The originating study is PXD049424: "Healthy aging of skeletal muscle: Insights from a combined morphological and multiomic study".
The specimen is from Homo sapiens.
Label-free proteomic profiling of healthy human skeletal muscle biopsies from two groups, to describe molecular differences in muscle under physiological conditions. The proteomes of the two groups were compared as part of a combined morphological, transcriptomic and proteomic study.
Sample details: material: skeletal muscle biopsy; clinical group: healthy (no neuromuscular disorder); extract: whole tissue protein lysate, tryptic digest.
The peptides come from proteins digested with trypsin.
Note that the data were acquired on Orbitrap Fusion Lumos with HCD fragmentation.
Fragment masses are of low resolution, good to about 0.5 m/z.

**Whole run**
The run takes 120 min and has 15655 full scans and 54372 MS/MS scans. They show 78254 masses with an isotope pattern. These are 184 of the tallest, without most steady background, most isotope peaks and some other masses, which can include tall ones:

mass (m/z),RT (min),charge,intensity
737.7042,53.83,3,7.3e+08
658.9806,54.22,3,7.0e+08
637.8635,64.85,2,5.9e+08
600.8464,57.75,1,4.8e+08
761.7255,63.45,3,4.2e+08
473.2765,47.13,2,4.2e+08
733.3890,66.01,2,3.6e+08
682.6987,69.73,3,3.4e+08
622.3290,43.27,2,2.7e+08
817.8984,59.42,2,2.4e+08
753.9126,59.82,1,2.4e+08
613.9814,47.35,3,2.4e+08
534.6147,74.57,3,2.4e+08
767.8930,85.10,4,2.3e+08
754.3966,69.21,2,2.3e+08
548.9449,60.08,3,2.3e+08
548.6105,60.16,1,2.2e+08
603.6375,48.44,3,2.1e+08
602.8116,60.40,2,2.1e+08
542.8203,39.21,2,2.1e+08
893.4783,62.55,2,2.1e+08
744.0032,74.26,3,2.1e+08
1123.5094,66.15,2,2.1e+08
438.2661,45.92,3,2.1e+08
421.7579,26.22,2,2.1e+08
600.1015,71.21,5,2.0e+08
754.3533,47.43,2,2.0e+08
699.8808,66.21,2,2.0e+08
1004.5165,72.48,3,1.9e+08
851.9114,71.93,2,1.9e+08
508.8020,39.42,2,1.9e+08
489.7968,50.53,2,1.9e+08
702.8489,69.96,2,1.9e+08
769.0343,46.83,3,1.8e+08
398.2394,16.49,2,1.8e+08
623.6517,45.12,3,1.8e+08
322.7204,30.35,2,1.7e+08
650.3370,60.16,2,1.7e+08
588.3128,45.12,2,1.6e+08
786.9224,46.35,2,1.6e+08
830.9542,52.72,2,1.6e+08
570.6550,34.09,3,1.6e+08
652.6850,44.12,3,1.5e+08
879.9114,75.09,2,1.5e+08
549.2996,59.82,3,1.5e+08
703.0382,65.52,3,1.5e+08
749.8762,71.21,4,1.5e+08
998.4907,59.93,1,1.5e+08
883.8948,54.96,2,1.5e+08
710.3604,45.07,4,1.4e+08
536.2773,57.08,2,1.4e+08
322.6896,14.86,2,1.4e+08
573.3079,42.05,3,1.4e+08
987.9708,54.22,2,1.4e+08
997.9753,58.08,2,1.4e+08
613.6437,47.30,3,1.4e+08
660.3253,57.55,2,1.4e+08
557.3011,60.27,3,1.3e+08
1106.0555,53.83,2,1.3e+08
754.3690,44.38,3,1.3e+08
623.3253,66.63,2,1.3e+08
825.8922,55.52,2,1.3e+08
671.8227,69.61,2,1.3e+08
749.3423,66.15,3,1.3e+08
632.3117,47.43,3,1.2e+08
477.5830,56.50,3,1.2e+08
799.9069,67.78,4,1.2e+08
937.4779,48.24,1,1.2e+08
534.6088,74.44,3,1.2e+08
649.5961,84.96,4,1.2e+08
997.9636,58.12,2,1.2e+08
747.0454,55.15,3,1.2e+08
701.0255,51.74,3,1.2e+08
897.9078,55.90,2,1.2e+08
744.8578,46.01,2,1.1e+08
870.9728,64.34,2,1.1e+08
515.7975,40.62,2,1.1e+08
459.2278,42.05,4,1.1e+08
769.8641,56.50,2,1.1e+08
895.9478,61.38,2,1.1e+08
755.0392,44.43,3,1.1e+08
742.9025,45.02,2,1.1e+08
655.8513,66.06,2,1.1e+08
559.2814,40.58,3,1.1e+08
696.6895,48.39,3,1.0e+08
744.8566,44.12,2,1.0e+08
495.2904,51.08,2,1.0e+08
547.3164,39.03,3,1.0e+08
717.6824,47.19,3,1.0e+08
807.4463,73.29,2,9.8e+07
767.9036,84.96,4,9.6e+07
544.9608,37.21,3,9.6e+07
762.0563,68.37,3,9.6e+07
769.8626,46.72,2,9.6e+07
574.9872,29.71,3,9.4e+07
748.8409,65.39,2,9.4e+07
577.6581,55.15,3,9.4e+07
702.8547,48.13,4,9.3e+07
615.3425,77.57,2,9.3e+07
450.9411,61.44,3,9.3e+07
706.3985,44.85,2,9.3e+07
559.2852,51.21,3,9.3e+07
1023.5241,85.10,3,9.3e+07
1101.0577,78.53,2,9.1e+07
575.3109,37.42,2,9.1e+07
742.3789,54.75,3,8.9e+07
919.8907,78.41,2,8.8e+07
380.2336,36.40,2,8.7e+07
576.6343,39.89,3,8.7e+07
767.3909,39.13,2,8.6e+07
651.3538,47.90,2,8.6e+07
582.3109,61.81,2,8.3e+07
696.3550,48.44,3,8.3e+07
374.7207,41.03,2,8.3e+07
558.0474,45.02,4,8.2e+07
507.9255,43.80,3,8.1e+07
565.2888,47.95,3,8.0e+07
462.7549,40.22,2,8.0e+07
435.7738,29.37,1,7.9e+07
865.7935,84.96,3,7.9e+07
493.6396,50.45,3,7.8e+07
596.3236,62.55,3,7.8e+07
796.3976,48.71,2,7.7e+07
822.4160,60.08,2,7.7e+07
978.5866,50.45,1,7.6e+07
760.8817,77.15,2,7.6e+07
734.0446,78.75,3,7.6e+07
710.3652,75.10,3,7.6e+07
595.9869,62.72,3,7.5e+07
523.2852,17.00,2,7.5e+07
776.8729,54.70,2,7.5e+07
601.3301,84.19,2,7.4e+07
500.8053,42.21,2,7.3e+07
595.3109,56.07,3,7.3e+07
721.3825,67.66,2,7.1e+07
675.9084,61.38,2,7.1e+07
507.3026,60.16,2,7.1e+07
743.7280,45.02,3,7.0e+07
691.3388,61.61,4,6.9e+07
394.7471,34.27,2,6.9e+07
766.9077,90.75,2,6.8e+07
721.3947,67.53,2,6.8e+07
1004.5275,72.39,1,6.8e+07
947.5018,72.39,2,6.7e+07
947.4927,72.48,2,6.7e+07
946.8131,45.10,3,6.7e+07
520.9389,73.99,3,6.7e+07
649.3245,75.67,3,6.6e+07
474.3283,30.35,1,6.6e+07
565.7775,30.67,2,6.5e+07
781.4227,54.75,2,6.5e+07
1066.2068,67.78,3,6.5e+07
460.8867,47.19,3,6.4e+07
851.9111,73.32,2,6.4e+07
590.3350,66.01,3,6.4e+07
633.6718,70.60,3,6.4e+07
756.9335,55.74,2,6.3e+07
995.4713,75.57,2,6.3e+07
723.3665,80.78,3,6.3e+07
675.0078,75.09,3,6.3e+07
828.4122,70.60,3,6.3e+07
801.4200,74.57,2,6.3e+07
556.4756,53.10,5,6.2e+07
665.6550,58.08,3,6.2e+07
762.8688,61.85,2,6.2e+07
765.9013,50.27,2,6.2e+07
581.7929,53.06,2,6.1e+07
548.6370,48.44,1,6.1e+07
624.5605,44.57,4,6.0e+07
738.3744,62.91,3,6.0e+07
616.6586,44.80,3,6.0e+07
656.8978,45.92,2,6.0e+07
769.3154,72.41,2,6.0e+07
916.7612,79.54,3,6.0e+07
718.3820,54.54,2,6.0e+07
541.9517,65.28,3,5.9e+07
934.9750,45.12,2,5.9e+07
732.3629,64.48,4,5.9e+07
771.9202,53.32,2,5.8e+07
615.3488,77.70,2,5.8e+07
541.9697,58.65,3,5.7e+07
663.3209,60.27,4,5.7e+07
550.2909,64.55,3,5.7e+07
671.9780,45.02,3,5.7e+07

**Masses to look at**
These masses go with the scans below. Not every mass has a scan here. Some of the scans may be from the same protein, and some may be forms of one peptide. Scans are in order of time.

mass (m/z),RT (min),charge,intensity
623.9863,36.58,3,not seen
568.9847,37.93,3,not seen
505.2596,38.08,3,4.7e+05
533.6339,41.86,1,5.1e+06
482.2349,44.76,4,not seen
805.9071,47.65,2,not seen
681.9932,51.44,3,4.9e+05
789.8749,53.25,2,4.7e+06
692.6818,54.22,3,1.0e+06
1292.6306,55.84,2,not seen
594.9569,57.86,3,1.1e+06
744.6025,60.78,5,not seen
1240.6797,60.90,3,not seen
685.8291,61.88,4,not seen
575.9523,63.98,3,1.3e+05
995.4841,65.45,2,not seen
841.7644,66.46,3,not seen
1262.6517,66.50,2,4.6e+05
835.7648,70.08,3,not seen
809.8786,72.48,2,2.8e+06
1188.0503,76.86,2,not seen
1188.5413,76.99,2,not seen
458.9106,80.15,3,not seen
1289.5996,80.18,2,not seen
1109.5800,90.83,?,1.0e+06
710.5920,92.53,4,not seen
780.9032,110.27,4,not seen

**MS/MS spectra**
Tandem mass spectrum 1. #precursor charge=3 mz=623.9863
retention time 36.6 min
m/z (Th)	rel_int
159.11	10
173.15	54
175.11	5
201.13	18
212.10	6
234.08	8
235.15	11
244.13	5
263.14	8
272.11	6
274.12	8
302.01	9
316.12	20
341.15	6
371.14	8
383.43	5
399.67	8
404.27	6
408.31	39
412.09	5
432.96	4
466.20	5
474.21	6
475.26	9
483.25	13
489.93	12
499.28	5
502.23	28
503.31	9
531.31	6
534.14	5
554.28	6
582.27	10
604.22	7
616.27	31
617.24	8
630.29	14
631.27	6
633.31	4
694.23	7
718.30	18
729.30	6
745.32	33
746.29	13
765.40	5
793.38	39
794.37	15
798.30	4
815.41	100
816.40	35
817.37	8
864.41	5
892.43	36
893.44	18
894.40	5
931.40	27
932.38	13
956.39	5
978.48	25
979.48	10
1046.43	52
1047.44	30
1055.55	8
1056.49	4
Best match: MKDGVVYVYPNEAAVSK
Certainty: firm
Runners-up: n/a
Fragment matches: 234.08 is y2, 316.12 is y3-NH3 or b6²⁺, 404.27 is y4, 408.31 is y8²⁺, 475.26 is y5, 489.93 is y9²⁺, 531.31 is b5, 604.22 is y6, 630.29 is b6, 631.27 is b6 isotope, 718.30 is y7, 765.40 is a7, 793.38 is b7, 794.37 is b7 isotope, 815.41 is y8, 816.40 is y8 isotope, 892.43 is b8, 893.44 is b8 isotope, 978.48 is y9, 979.48 is y9 isotope, 1055.55 is b9, 1056.49 is b9 isotope

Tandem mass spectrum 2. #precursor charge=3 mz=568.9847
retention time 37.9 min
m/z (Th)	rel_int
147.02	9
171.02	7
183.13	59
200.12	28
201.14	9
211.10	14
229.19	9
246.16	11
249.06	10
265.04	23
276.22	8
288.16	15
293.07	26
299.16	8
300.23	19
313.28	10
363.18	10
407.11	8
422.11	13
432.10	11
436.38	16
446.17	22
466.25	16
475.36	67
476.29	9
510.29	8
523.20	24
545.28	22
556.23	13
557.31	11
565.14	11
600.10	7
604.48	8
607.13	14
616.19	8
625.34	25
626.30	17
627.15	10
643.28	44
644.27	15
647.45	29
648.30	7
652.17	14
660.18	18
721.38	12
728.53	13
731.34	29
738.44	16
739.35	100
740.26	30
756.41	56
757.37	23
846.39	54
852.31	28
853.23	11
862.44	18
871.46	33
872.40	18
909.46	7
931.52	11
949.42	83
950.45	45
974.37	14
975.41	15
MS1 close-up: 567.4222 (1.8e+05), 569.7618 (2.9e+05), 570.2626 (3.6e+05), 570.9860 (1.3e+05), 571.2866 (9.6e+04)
Best match: KTVNLSIPLSETSSTK
Certainty: firm
Runners-up: n/a
Fragment matches: 147.02 is y1, 422.11 is y4, 475.36 is y9²⁺, 523.20 is y5, 556.23 is b5, 625.34 is b6-H2O, 643.28 is b6, 644.27 is b6 isotope, 652.17 is y6, 738.44 is b7-H2O or y14²⁺, 739.35 is y7, 740.26 is y7 isotope, 756.41 is b7, 757.37 is b7 isotope, 852.31 is y8, 853.23 is y8 isotope, 949.42 is y9, 950.45 is y9 isotope

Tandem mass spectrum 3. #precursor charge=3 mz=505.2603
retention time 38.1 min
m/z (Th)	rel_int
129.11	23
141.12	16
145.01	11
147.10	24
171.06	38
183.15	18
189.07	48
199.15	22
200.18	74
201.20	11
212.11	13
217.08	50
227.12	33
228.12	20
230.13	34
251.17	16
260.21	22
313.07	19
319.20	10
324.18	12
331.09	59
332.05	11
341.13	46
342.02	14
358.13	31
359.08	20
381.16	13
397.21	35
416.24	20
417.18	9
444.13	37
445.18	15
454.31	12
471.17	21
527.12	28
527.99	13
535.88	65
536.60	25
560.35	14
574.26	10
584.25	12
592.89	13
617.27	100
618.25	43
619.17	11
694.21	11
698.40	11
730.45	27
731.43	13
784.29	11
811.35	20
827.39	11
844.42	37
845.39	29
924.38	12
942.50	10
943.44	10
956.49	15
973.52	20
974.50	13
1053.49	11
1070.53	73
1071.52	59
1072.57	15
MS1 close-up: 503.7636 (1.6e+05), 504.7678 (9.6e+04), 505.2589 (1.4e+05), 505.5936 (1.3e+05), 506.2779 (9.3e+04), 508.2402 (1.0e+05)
Best match: TDNLPENLGYHLK
Certainty: firm
Runners-up: n/a
Fragment matches: 129.11 is y1-H2O, 147.10 is y1, 189.07 is a2, 199.15 is y3²⁺ or b2-H2O, 217.08 is b2, 260.21 is y2, 313.07 is b3-H2O, 331.09 is b3, 397.21 is y3, 444.13 is b4, 445.18 is b4 isotope, 535.88 is y9²⁺, 560.35 is y4, 617.27 is y5, 618.25 is y5 isotope, 730.45 is y6, 731.43 is y6 isotope, 784.29 is b7, 827.39 is y7-NH3, 844.42 is y7, 956.49 is y8-NH3, 973.52 is y8, 974.50 is y8 isotope, 1053.49 is y9-NH3, 1070.53 is y9, 1071.52 is y9 isotope

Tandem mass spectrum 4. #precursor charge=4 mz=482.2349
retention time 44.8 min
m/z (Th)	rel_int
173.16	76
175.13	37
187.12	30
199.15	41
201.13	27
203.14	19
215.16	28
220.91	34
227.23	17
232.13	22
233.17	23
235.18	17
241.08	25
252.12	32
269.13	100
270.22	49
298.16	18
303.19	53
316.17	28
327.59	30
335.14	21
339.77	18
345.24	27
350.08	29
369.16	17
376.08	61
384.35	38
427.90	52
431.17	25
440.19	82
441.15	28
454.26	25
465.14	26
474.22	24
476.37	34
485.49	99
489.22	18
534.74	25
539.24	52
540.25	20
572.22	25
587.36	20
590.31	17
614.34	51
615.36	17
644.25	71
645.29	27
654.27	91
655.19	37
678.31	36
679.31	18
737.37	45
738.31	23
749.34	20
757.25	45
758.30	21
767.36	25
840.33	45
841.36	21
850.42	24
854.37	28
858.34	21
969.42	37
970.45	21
Best match: MHPYDLTVDSLDVHAGR
Certainty: firm
Runners-up: n/a
Fragment matches: 175.13 is y1, 232.13 is y2, 241.08 is a2, 269.13 is b2, 303.19 is y3, 327.59 is y6²⁺, 384.35 is y7²⁺, 427.90 is y8²⁺, 440.19 is y4, 441.15 is y4 isotope, 485.49 is y9²⁺, 534.74 is y10²⁺, 539.24 is y5, 540.25 is y5 isotope, 644.25 is b5, 645.29 is b5 isotope, 654.27 is y6, 655.19 is y6 isotope, 749.34 is y7-H2O, 757.25 is b6, 758.30 is b6 isotope, 767.36 is y7, 840.33 is b7-H2O, 841.36 is b7-H2O isotope, 854.37 is y8, 858.34 is b7, 969.42 is y9, 970.45 is y9 isotope

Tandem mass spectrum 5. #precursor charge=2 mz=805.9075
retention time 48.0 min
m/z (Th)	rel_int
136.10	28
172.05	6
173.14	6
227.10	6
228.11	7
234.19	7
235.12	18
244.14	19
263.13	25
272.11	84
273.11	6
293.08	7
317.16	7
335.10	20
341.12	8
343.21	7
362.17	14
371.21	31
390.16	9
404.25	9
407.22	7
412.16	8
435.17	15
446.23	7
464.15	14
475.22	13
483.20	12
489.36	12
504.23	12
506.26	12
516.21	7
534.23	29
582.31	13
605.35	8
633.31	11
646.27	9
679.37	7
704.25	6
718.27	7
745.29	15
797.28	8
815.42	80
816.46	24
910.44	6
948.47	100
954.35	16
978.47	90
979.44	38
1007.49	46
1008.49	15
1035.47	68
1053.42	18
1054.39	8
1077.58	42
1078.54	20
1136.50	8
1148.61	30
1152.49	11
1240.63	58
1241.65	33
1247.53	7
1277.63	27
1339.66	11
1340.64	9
Relative to scan 1, this peptide measures about 259.14 Da lighter. Recurring here: that scan's y2, y4, y5, y7, y8 and y9. Shifted by that mass: that scan's b5 to 272.11 (b3 here), b6 to 371.21 (b4 here), b7 to 534.23 (b5 here), b8 to 633.31 (b6 here).
Best match: DGVVYVYPNEAAVSK
Certainty: firm
Runners-up: n/a
Fragment matches: 136.10 is Y immonium, 234.19 is y2, 244.14 is a3, 272.11 is b3, 343.21 is a4, 371.21 is b4, 404.25 is y4, 475.22 is y5, 506.26 is a5, 516.21 is b5-H2O, 534.23 is b5, 605.35 is a6, 633.31 is b6, 718.27 is y7, 815.42 is y8, 816.46 is y8 isotope, 978.47 is y9, 979.44 is y9 isotope, 1007.49 is b9, 1008.49 is b9 isotope, 1077.58 is y10, 1078.54 is y10 isotope, 1136.50 is b10, 1240.63 is y11, 1241.65 is y11 isotope, 1339.66 is y12, 1340.64 is y12 isotope

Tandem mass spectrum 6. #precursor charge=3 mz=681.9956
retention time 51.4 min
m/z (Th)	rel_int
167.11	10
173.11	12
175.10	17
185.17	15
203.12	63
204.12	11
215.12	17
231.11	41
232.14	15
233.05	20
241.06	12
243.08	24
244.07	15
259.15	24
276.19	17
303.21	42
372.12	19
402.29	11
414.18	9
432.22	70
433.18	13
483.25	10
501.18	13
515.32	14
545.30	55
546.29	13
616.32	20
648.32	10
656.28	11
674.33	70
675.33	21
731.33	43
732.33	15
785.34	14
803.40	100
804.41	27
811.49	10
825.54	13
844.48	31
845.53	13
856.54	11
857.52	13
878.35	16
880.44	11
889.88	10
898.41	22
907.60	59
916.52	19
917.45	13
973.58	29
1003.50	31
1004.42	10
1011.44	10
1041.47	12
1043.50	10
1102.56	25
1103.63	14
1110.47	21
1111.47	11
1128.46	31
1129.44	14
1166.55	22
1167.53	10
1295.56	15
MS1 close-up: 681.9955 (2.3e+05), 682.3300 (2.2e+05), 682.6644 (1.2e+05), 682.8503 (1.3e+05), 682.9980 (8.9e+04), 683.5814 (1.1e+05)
Best match: VMFQDKEYSIEEIEAGR
Certainty: firm
Runners-up: n/a
Fragment matches: 175.10 is y1, 203.12 is a2, 215.12 is y2-NH3, 231.11 is b2, 232.14 is y2, 303.21 is y3, 402.29 is y7²⁺, 414.18 is y4-H2O, 432.22 is y4, 433.18 is y4 isotope, 545.30 is y5, 546.29 is y5 isotope, 648.32 is y11²⁺, 674.33 is y6, 675.33 is y6 isotope, 731.33 is b6-H2O, 785.34 is y7-H2O, 803.40 is y7, 804.41 is y7 isotope, 878.35 is b7, 907.60 is y15²⁺, 916.52 is y8, 917.45 is y8 isotope, 1003.50 is y9, 1004.42 is y9 isotope, 1041.47 is b8, 1110.47 is b9-H2O, 1111.47 is b9-H2O isotope, 1128.46 is b9, 1129.44 is b9 isotope, 1166.55 is y10, 1167.53 is y10 isotope, 1295.56 is y11

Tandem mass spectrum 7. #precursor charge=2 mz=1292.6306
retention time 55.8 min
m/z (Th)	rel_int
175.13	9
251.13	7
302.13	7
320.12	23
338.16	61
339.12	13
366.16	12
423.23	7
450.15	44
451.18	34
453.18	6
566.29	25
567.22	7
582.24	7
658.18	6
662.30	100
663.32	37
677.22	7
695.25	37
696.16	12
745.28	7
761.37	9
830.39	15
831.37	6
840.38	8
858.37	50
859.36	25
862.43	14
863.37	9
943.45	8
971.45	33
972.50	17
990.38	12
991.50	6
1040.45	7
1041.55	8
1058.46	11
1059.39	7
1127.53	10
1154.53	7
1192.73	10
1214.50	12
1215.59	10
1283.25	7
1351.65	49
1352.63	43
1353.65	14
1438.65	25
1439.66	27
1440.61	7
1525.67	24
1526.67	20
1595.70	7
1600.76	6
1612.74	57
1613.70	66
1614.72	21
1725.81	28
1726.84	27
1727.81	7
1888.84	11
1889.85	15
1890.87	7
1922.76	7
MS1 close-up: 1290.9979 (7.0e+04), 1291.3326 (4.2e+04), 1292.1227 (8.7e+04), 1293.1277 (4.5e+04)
Best match: LSHIDEYISSSPTYQTVPDFQR isolated at M+1
Certainty: good
Runners-up: n/a
Fragment matches: 175.13 is y1, 320.12 is b3-H2O, 338.16 is b3, 423.23 is a4, 450.15 is y3, 566.29 is b5, 567.22 is b5 isotope, 662.30 is y5, 663.32 is y5 isotope, 677.22 is b6-H2O, 695.25 is b6, 696.16 is b6 isotope, 761.37 is y6, 830.39 is a7, 840.38 is b7-H2O, 858.37 is b7, 859.36 is b7 isotope, 862.43 is y7, 863.37 is y7 isotope, 943.45 is a8, 971.45 is b8, 990.38 is y8, 991.50 is y8 isotope, 1040.45 is b9-H2O, 1041.55 is b9-NH3, 1058.46 is b9, 1059.39 is b9 isotope, 1127.53 is b10-H2O, 1214.50 is b11-H2O, 1215.59 is b11-H2O isotope, 1283.25 is precursor-H2O²⁺, 1351.65 is y11, 1352.63 is y11 isotope, 1438.65 is y12, 1439.66 is y12 isotope, 1525.67 is y13, 1526.67 is y13 isotope, 1595.70 is y14-NH3, 1612.74 is y14, 1613.70 is y14 isotope, 1725.81 is y15, 1726.84 is y15 isotope, 1888.84 is y16, 1889.85 is y16 isotope

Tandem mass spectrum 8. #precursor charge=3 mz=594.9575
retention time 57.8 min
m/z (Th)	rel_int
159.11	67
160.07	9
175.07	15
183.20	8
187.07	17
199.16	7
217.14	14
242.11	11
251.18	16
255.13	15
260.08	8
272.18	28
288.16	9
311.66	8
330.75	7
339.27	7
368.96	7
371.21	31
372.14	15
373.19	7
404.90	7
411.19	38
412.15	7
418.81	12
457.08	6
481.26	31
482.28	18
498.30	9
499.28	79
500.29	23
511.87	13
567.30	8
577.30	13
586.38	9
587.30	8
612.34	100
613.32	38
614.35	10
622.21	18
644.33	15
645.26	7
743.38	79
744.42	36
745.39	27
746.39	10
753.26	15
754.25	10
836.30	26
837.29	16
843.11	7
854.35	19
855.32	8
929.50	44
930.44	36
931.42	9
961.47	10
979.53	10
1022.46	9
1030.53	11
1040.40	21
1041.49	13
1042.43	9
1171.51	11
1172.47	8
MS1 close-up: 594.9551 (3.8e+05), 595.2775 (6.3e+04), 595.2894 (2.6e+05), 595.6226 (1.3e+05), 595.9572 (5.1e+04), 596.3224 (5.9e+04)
Best match: IHC(cam)PNMTWMIQVPR
Certainty: firm
Runners-up: n/a
Fragment matches: 159.11 is W immonium, 175.07 is y1, 251.18 is b2, 272.18 is y2, 311.66 is b5²⁺, 371.21 is y3, 411.19 is b3, 412.15 is b3 isotope, 418.81 is b7-H2O²⁺, 481.26 is y4-H2O, 499.28 is y4, 500.29 is y4 isotope, 511.87 is b8-H2O²⁺, 577.30 is b9-H2O²⁺, 586.38 is b9²⁺, 612.34 is y5, 613.32 is y5 isotope, 622.21 is b5, 743.38 is y6, 744.42 is y6 isotope, 753.26 is b6, 836.30 is b7-H2O, 837.29 is b7-H2O isotope, 854.35 is b7, 855.32 is b7 isotope, 929.50 is y7, 1022.46 is b8-H2O, 1030.53 is y8, 1040.40 is b8, 1041.49 is b8 isotope, 1171.51 is b9, 1172.47 is b9 isotope

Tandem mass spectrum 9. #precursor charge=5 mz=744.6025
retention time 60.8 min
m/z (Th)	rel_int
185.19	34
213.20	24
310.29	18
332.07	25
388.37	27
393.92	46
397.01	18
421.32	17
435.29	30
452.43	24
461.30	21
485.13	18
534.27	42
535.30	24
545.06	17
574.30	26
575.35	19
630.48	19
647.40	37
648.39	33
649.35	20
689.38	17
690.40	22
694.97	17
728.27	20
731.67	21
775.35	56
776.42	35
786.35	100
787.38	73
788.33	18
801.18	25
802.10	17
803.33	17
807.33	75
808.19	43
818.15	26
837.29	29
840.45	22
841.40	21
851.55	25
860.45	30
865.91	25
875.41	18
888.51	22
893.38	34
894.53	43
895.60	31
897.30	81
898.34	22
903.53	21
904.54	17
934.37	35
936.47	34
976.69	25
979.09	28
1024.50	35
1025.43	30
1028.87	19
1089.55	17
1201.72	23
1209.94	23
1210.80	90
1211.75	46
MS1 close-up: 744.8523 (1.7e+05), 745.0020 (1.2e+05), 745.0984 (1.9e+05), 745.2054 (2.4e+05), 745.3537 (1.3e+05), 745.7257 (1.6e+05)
Best match: LALHVLQQQGLVPEHVESRPLYSPLQPDIEQGK
Certainty: firm
Runners-up: n/a
Fragment matches: 185.19 is b2, 332.07 is y3, 388.37 is b7²⁺, 393.92 is y7²⁺, 435.29 is b4, 452.43 is b8²⁺, 461.30 is y4, 534.27 is b5, 545.06 is b10²⁺, 574.30 is y5, 647.40 is b6, 689.38 is y6, 775.35 is b7, 776.42 is b7 isotope, 786.35 is y7, 807.33 is y21³⁺, 840.45 is y22³⁺, 865.91 is b23³⁺, 903.53 is b8, 979.09 is y17²⁺, 1028.87 is y18²⁺, 1201.72 is b11, 1209.94 is y21²⁺

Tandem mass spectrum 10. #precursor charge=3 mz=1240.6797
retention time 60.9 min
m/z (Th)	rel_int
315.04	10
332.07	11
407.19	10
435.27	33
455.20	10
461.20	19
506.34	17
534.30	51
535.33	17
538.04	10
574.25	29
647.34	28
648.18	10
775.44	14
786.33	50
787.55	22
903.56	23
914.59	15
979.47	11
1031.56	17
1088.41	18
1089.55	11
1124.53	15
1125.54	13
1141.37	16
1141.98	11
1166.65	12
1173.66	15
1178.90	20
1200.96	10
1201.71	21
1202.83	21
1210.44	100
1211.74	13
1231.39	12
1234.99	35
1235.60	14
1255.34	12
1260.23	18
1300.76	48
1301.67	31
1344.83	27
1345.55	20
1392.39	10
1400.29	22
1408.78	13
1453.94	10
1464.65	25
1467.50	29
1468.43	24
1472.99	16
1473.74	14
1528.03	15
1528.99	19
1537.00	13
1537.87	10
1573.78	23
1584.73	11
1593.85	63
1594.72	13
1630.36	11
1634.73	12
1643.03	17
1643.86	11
Best match: LALHVLQQQGLVPEHVESRPLYSPLQPDIEQGK isolated at M+1
Certainty: tentative
Runners-up: LALHVLQQQ(deam)GLVPEHVESRPLYSPLQPDIEQGK (speculative); LALHVLQQ(deam)QGLVPEHVESRPLYSPLQPDIEQGK (speculative)
The extra dalton could be deamidation or an isotope peak.
Fragment matches, assuming the first: 332.07 is y3, 407.19 is a4, 435.27 is b4, 461.20 is y4, 506.34 is a5, 534.30 is b5, 535.33 is b5 isotope, 574.25 is y5, 647.34 is b6, 648.18 is b6 isotope, 775.44 is b7, 786.33 is y7, 903.56 is b8, 914.59 is y16²⁺, 979.47 is y17²⁺, 1031.56 is b9, 1124.53 is y10, 1125.54 is y10 isotope, 1141.37 is y30³⁺, 1201.71 is b11, 1202.83 is y32³⁺, 1210.44 is y21²⁺, 1211.74 is y11, 1300.76 is b12, 1301.67 is b12 isotope, 1344.83 is y24²⁺, 1408.78 is y25²⁺, 1467.50 is b26²⁺, 1472.99 is y26²⁺, 1537.00 is y27²⁺, 1573.78 is b28²⁺, 1584.73 is y14, 1630.36 is b29²⁺, 1643.03 is y29²⁺

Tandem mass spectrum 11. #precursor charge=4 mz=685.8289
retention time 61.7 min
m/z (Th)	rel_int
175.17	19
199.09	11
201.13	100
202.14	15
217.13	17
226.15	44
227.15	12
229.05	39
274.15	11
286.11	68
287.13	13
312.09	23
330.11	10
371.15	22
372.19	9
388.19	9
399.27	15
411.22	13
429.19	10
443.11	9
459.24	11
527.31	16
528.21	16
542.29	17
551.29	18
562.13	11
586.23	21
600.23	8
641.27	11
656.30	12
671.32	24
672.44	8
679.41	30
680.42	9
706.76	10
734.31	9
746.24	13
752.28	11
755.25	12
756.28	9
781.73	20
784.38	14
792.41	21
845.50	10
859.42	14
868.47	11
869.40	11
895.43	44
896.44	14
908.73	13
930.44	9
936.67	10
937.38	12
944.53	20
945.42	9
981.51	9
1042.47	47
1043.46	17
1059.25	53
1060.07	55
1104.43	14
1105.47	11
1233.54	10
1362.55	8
Best match: DLGIPKPFGPQVEEEC(cam)C(cam)LEMHVR
Certainty: firm
Runners-up: n/a
Fragment matches: 175.17 is y1, 201.13 is a2, 229.05 is b2, 274.15 is y2, 286.11 is b3, 399.27 is b4, 411.22 is y3, 542.29 is y4, 671.32 is y5, 672.44 is y5 isotope, 746.24 is y11²⁺, 784.38 is y6, 868.47 is b8, 908.73 is y14²⁺, 937.38 is y15²⁺, 944.53 is y7, 945.42 is y7 isotope, 1059.25 is y17²⁺, 1104.43 is y8, 1105.47 is y8 isotope, 1233.54 is y9, 1362.55 is y10

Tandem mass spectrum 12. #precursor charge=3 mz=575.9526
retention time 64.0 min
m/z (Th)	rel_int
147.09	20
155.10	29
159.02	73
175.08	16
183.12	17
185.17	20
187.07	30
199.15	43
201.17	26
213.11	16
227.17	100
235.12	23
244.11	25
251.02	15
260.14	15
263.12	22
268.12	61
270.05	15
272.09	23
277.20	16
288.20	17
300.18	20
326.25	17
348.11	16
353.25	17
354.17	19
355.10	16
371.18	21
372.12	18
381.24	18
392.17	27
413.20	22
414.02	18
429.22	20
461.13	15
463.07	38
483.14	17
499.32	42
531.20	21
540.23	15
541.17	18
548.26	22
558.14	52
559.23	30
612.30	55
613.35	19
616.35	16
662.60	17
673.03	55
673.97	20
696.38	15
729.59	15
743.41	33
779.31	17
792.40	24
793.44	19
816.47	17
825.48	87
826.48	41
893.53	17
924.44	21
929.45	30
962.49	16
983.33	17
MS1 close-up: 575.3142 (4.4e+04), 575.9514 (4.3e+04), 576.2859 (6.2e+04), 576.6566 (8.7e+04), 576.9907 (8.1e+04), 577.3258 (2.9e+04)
Compared with scan 8, this peptide measures about 57.01 Da lighter. Shared peaks include that scan's b2, y1, y2, y3, y4, y5, y6 and y7. Moved by the same mass, divided by the ion's charge: that scan's b6 to 696.38, b8 to 983.33, b9²⁺ to 558.14.
Best match: IHCPNMTWMIQVPR
Certainty: firm
Runners-up: n/a
Fragment matches: 159.02 is W immonium, 175.08 is y1, 251.02 is b2, 272.09 is y2, 354.17 is b3 or y3-NH3, 371.18 is y3, 483.14 is b8-H2O²⁺, 499.32 is y4, 558.14 is b9²⁺, 612.30 is y5, 613.35 is y5 isotope, 696.38 is b6, 743.41 is y6, 779.31 is b7-H2O, 929.45 is y7, 983.33 is b8

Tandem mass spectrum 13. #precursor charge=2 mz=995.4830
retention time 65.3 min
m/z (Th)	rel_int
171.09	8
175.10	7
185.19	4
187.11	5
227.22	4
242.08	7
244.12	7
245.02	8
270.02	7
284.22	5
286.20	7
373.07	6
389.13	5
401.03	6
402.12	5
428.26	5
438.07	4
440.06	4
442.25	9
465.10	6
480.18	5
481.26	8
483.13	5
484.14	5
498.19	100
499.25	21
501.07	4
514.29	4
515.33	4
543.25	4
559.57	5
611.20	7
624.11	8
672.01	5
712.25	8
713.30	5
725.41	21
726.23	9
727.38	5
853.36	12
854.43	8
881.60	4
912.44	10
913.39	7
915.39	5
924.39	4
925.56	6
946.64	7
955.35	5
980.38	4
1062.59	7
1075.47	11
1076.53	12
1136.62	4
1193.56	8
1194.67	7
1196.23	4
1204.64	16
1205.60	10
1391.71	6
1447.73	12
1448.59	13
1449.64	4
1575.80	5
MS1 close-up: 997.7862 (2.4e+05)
Best match: AVDEQGWEYSITIPPER
Certainty: firm
Runners-up: n/a
Fragment matches: 171.09 is b2, 175.10 is y1, 401.03 is y3, 480.18 is y4-H2O, 481.26 is y4-NH3, 498.19 is y4, 499.25 is y4 isotope, 543.25 is b5, 611.20 is y5, 712.25 is y6, 853.36 is y14²⁺, 912.44 is y8, 913.39 is y8 isotope, 915.39 is b8, 1075.47 is y9, 1204.64 is y10, 1205.60 is y10 isotope, 1447.73 is y12, 1448.59 is y12 isotope, 1575.80 is y13

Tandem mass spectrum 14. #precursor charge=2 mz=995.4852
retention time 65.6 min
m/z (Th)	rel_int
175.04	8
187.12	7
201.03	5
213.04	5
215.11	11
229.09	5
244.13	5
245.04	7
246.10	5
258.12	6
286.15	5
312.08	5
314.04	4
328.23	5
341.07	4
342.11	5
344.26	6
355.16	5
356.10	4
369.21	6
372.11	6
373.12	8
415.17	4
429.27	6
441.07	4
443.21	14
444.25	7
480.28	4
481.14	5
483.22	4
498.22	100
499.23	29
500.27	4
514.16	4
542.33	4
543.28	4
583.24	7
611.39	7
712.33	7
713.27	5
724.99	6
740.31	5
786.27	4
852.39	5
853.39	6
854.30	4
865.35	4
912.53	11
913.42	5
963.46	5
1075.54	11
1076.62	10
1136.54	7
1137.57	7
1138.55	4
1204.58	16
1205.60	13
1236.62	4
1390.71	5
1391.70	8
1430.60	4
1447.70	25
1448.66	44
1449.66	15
Same precursor as scan 13 and at about the same time. Recurring here: that scan's y1, y4, y5, y6, y8, y9, y10 and y12.
Best match: AVDEQGWEYSITIPPER
Certainty: firm
Runners-up: n/a
Fragment matches: 175.04 is y1, 258.12 is a3, 415.17 is b4, 480.28 is y4-H2O, 481.14 is y4-NH3, 498.22 is y4, 499.23 is y4 isotope, 583.24 is b6-NH3, 611.39 is y5, 712.33 is y6, 786.27 is b7, 912.53 is y8, 913.42 is y8 isotope, 1075.54 is y9, 1204.58 is y10, 1205.60 is y10 isotope, 1390.71 is y11, 1430.60 is y12-NH3, 1447.70 is y12

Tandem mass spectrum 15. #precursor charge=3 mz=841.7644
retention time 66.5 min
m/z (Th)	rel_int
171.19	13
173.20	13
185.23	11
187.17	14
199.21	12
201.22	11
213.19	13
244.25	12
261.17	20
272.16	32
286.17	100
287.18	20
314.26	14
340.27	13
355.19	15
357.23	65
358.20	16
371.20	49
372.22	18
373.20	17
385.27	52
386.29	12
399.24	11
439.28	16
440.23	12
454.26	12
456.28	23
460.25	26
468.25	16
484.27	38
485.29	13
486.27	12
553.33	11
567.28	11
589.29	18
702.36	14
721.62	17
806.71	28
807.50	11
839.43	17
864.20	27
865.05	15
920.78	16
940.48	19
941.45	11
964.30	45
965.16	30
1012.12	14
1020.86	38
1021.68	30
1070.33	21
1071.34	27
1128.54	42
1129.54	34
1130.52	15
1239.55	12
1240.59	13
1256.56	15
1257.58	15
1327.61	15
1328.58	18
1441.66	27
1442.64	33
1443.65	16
Best match: IGDVVLSIDGINAQGMTHLEAQNK
Certainty: firm
Runners-up: n/a
Fragment matches: 171.19 is b2, 261.17 is y2, 286.17 is b3, 357.23 is a4, 371.20 is y3-H2O, 385.27 is b4, 386.29 is b4 isotope, 456.28 is a5, 460.25 is y4, 484.27 is b5, 485.29 is b5 isotope, 589.29 is y5, 702.36 is y6, 721.62 is y13²⁺, 806.71 is y15²⁺, 839.43 is y7, 864.20 is y16²⁺, 920.78 is y17²⁺, 940.48 is y8, 941.45 is y8 isotope, 964.30 is y18²⁺, 1020.86 is y19²⁺, 1070.33 is y20²⁺, 1128.54 is y10, 1129.54 is y10 isotope, 1239.55 is y11-NH3, 1256.56 is y11, 1327.61 is y12, 1441.66 is y13

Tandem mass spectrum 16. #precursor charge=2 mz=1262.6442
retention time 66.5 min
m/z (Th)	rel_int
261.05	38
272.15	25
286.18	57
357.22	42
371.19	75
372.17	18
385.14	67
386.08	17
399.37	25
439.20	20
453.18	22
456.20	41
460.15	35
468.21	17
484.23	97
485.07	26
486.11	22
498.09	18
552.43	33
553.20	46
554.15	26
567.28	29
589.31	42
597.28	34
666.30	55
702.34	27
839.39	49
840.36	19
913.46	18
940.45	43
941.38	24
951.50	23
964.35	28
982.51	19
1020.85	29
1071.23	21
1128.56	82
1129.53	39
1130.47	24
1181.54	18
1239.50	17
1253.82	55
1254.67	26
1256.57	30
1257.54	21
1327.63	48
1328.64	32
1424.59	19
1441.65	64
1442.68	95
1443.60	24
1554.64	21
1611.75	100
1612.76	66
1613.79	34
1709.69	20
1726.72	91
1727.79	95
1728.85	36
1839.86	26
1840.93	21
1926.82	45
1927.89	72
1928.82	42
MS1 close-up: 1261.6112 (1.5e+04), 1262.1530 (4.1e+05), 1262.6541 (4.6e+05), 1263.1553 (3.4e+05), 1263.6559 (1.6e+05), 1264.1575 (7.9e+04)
Relative to scan 15, the neutral mass is about 1.00 Da heavier. Shared peaks include that scan's y6, y7, y8, y10, y11, y12, y18²⁺ and y19²⁺.
Best match: IGDVVLSIDGIN(deam)AQGMTHLEAQNK
Certainty: tentative
Runners-up: IGDVVLSIDGINAQGMTHLEAQNK isolated at M+1 (speculative); IGDVVLSIDGINAQ(deam)GMTHLEAQNK (speculative)
Fragment matches, assuming the first: 261.05 is y2, 286.18 is b3, 357.22 is a4, 371.19 is y3-H2O, 385.14 is b4, 386.08 is b4 isotope, 460.15 is y4, 484.23 is b5, 485.07 is b5 isotope, 589.31 is y5, 597.28 is b6, 666.30 is b7-H2O, 702.34 is y6, 839.39 is y7, 840.36 is y7 isotope, 940.45 is y8, 941.38 is y8 isotope, 951.50 is b10-H2O, 964.35 is y18²⁺, 1020.85 is y19²⁺, 1128.56 is y10, 1129.53 is y10 isotope, 1239.50 is y11-NH3, 1253.82 is precursor-H2O²⁺, 1256.57 is y11, 1257.54 is y11 isotope, 1327.63 is y12, 1328.64 is y12 isotope, 1424.59 is y13-H2O, 1442.68 is y13, 1443.60 is y13 isotope, 1612.76 is y15, 1613.79 is y15 isotope, 1709.69 is y16-H2O, 1727.79 is y16, 1728.85 is y16 isotope, 1927.89 is y18, 1928.82 is y18 isotope

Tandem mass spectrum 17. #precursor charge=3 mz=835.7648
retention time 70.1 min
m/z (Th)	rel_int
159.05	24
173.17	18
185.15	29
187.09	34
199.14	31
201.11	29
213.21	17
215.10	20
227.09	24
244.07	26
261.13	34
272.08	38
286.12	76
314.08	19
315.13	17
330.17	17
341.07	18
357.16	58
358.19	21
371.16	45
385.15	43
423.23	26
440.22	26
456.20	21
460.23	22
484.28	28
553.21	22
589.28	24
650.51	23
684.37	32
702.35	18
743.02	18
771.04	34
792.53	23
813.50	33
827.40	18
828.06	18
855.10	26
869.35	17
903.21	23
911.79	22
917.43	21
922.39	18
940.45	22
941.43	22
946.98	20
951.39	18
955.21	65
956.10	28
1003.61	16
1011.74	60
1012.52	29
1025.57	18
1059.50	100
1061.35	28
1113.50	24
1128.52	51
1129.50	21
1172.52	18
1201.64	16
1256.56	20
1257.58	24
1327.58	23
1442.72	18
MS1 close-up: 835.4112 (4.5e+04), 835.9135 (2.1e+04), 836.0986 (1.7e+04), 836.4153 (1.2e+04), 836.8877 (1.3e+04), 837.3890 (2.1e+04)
Best match: unidentified

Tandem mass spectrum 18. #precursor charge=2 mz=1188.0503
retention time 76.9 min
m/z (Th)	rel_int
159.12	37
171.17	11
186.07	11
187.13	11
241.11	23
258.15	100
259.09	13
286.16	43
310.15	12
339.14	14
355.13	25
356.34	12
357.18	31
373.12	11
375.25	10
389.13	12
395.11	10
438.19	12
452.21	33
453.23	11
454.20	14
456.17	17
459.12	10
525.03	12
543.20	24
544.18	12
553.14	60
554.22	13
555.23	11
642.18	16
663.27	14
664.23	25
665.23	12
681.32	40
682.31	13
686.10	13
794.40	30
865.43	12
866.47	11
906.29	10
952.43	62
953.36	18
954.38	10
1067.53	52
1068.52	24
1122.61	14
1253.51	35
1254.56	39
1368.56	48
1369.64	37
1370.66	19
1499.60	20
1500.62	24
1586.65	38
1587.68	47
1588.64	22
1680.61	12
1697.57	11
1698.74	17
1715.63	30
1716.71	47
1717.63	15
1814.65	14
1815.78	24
Best match: WVSTSVESMDWDSAIQTGFTK
Certainty: firm
Runners-up: n/a
Fragment matches: 258.15 is a2, 286.16 is b2, 355.13 is b3-H2O, 373.12 is b3, 395.11 is y3, 452.21 is y4, 453.23 is y4 isotope, 456.17 is b4-H2O, 543.20 is b5-H2O, 553.14 is y5, 554.22 is y5 isotope, 642.18 is b6-H2O, 663.27 is y6-H2O, 664.23 is y6-NH3, 665.23 is y6-NH3 isotope, 681.32 is y6, 682.31 is y6 isotope, 794.40 is y7, 865.43 is y8, 952.43 is y9, 953.36 is y9 isotope, 1067.53 is y10, 1068.52 is y10 isotope, 1253.51 is y11, 1368.56 is y12, 1369.64 is y12 isotope, 1499.60 is y13, 1586.65 is y14, 1587.68 is y14 isotope, 1698.74 is y15-NH3, 1715.63 is y15, 1814.65 is y16

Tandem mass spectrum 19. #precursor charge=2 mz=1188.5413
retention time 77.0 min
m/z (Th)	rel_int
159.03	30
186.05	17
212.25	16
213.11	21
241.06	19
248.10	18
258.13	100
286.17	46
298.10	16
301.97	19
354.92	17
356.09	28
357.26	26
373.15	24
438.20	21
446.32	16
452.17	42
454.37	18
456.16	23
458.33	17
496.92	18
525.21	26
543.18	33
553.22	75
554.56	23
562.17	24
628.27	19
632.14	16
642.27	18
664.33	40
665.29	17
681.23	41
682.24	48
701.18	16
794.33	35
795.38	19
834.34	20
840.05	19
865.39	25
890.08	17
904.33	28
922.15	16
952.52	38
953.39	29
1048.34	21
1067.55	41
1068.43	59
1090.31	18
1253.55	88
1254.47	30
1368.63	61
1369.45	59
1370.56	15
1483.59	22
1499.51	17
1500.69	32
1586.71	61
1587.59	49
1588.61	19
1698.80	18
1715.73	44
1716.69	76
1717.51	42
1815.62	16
Best match: WVSTSVESMDWDSAIQTGFTK isolated at M+1
Certainty: tentative
Runners-up: n/a
Fragment matches: 248.10 is y2, 258.13 is a2, 286.17 is b2, 373.15 is b3, 452.17 is y4, 456.16 is b4-H2O, 525.21 is y10-H2O²⁺, 543.18 is b5-H2O, 553.22 is y5, 642.27 is b6-H2O, 664.33 is y6-NH3, 665.29 is y6-NH3 isotope, 681.23 is y6, 794.33 is y7, 795.38 is y7 isotope, 865.39 is y8, 952.52 is y9, 953.39 is y9 isotope, 1067.55 is y10, 1253.55 is y11, 1254.47 is y11 isotope, 1368.63 is y12, 1369.45 is y12 isotope, 1499.51 is y13, 1586.71 is y14, 1587.59 is y14 isotope, 1698.80 is y15-NH3, 1715.73 is y15

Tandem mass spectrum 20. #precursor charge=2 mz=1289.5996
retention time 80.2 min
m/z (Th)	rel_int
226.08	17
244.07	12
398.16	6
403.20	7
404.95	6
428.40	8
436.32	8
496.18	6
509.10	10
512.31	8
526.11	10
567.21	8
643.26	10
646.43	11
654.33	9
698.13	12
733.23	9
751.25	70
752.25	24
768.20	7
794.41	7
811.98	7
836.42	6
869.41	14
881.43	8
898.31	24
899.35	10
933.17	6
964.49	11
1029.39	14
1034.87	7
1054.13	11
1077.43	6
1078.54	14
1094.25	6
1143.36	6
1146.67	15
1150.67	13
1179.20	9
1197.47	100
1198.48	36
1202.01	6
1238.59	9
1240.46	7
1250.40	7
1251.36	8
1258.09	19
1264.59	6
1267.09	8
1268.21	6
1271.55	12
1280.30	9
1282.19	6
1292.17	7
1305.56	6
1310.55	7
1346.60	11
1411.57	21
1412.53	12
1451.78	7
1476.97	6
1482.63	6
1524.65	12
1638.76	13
Best match: TANPQWNQNITLPAMFPSMC(cam)EK
Certainty: firm
Runners-up: n/a
Fragment matches: 436.32 is y3, 512.31 is b5, 567.21 is y4, 654.33 is y5, 698.13 is b6, 733.23 is y6-H2O, 751.25 is y6, 752.25 is y6 isotope, 794.41 is b7-H2O, 898.31 is y7, 899.35 is y7 isotope, 1029.39 is y8, 1146.67 is y19²⁺, 1197.47 is y10, 1198.48 is y10 isotope, 1240.46 is a11, 1250.40 is b11-H2O, 1280.30 is precursor-H2O²⁺, 1310.55 is y11, 1411.57 is y12, 1412.53 is y12 isotope, 1524.65 is y13, 1638.76 is y14

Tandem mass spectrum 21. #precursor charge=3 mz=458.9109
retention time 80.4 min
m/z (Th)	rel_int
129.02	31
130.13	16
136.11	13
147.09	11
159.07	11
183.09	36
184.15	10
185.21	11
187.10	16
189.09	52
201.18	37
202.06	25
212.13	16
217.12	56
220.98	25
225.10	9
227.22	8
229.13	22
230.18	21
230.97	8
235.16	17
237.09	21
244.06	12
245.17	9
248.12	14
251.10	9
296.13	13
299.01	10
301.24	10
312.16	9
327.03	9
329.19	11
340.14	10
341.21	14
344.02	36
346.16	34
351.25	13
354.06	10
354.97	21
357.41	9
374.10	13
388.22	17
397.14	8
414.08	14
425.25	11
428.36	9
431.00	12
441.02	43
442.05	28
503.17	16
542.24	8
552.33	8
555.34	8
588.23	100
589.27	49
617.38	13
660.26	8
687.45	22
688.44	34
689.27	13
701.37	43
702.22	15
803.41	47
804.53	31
Best match: VTAAAMAGNKSTPR
Certainty: tentative
Runners-up: n/a
Fragment matches: 183.09 is b2-H2O, 201.18 is b2, 588.23 is y5 or y12²⁺

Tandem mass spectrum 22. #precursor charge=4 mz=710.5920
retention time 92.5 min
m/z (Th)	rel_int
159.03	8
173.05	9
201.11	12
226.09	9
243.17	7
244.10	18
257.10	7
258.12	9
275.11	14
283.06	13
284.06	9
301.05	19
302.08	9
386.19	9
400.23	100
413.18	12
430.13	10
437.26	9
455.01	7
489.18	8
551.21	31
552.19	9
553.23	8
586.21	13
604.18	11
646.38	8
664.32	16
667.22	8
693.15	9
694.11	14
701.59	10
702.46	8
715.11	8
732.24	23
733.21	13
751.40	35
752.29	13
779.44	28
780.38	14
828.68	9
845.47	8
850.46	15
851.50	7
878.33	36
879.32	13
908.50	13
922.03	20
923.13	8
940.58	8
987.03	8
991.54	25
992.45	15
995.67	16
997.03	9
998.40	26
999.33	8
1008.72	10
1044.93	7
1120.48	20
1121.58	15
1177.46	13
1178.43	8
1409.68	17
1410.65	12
Best match: KC(cam)SLDQLDDAFHPEWFVSLFEQK
Certainty: firm
Runners-up: n/a
Fragment matches: 159.03 is W immonium, 257.10 is y2-H2O, 258.12 is y2-NH3, 275.11 is y2, 386.19 is y3-H2O, 489.18 is b4, 551.21 is y4, 552.19 is y4 isotope, 586.21 is b5-H2O, 604.18 is b5, 646.38 is y5-H2O, 664.32 is y5, 732.24 is b6, 733.21 is b6 isotope, 751.40 is y6, 752.29 is y6 isotope, 828.68 is b14²⁺, 845.47 is b7, 850.46 is y7, 851.50 is y7 isotope, 922.03 is b15²⁺, 940.58 is y15²⁺, 995.67 is b16²⁺, 998.40 is y16²⁺, 1044.93 is b17²⁺, 1409.68 is y11, 1410.65 is y11 isotope

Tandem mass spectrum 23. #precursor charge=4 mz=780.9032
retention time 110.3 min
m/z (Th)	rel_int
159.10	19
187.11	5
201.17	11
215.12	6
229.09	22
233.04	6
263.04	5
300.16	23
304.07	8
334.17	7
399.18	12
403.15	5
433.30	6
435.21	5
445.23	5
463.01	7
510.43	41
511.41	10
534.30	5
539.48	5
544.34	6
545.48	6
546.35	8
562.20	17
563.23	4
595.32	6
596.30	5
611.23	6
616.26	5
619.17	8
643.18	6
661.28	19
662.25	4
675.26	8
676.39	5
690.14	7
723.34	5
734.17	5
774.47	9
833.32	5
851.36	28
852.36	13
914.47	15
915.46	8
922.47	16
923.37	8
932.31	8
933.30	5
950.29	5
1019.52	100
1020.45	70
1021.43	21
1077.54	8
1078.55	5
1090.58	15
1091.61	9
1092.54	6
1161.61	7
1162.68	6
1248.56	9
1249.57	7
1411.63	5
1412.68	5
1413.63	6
Best match: VEAVYVLGTYLWTDVYSAAPAGAQTFSLK
Certainty: firm
Runners-up: n/a
Fragment matches: 159.10 is W immonium, 201.17 is a2, 229.09 is b2, 300.16 is b3, 399.18 is b4, 510.43 is y10²⁺, 534.30 is a5, 562.20 is b5, 563.23 is b5 isotope, 595.32 is y5, 661.28 is b6, 662.25 is b6 isotope, 723.34 is y6, 774.47 is b7, 833.32 is y8-H2O, 851.36 is y8, 852.36 is y8 isotope, 914.47 is b9-H2O, 915.46 is b9-H2O isotope, 922.47 is y9, 923.37 is y9 isotope, 1019.52 is y10, 1020.45 is y10 isotope, 1077.54 is b10-H2O, 1078.55 is b10-H2O isotope, 1090.58 is y11, 1091.61 is y11 isotope, 1161.61 is y12, 1162.68 is y12 isotope, 1248.56 is y13, 1249.57 is y13 isotope, 1411.63 is y14, 1412.68 is y14 isotope

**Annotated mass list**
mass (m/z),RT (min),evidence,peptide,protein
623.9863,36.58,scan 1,MKDGVVYVYPNEAAVSK,AMPD1
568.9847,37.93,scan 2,KTVNLSIPLSETSSTK,AMPD1
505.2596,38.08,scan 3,TDNLPENLGYHLK,AMPD1
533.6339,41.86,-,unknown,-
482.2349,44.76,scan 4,MHPYDLTVDSLDVHAGR,AMPD1
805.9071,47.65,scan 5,DGVVYVYPNEAAVSK,AMPD1
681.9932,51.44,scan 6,VMFQDKEYSIEEIEAGR,DYSF
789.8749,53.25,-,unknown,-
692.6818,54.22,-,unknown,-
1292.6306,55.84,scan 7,LSHIDEYISSSPTYQTVPDFQR isolated at M+1,AMPD1
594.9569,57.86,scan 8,IHC(cam)PNMTWMIQVPR,AMPD1
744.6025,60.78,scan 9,LALHVLQQQGLVPEHVESRPLYSPLQPDIEQGK,DYSF
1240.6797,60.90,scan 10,LALHVLQQQGLVPEHVESRPLYSPLQPDIEQGK isolated at M+1 (uncertain),DYSF
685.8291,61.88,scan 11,DLGIPKPFGPQVEEEC(cam)C(cam)LEMHVR,PADI2
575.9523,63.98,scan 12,IHCPNMTWMIQVPR,AMPD1
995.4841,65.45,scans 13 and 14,AVDEQGWEYSITIPPER,DYSF
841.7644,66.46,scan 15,IGDVVLSIDGINAQGMTHLEAQNK,PDLIM5 (or a close relative)
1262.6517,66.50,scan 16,IGDVVLSIDGIN(deam)AQGMTHLEAQNK (modification uncertain),PDLIM5 (or a close relative)
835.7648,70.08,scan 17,unknown,-
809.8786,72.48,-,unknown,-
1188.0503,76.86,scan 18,WVSTSVESMDWDSAIQTGFTK,HEBP2
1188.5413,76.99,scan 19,WVSTSVESMDWDSAIQTGFTK isolated at M+1 (uncertain),"HEBP2, if the peptide is right"
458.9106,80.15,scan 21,VTAAAMAGNKSTPR (uncertain),"TPR, if the peptide is right"
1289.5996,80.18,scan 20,TANPQWNQNITLPAMFPSMC(cam)EK,DYSF
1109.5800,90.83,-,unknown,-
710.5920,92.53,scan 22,KC(cam)SLDQLDDAFHPEWFVSLFEQK,DYSF
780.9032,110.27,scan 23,VEAVYVLGTYLWTDVYSAAPAGAQTFSLK,PADI2

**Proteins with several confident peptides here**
- Scans 1, 2, 3, 4, 5, 7, 8 and 12: 7 peptides of AMP deaminase 1 (AMPD1, P23109). These scans cover residues 80-117, 197-226, 350-366 and 448-461 of its 747 residues.
- Scans 6, 9, 10, 13, 14, 20 and 22: 5 peptides of Dysferlin (DYSF, O75923). These scans cover residues 437-458, 1006-1022, 1721-1737, 1750-1782 and 1941-1963 of its 2080 residues.
- Scans 11 and 23: 2 peptides of Protein-arginine deiminase type-2 (PADI2, Q9Y2J8). These scans cover residues 15-43 and 597-619 of its 665 residues.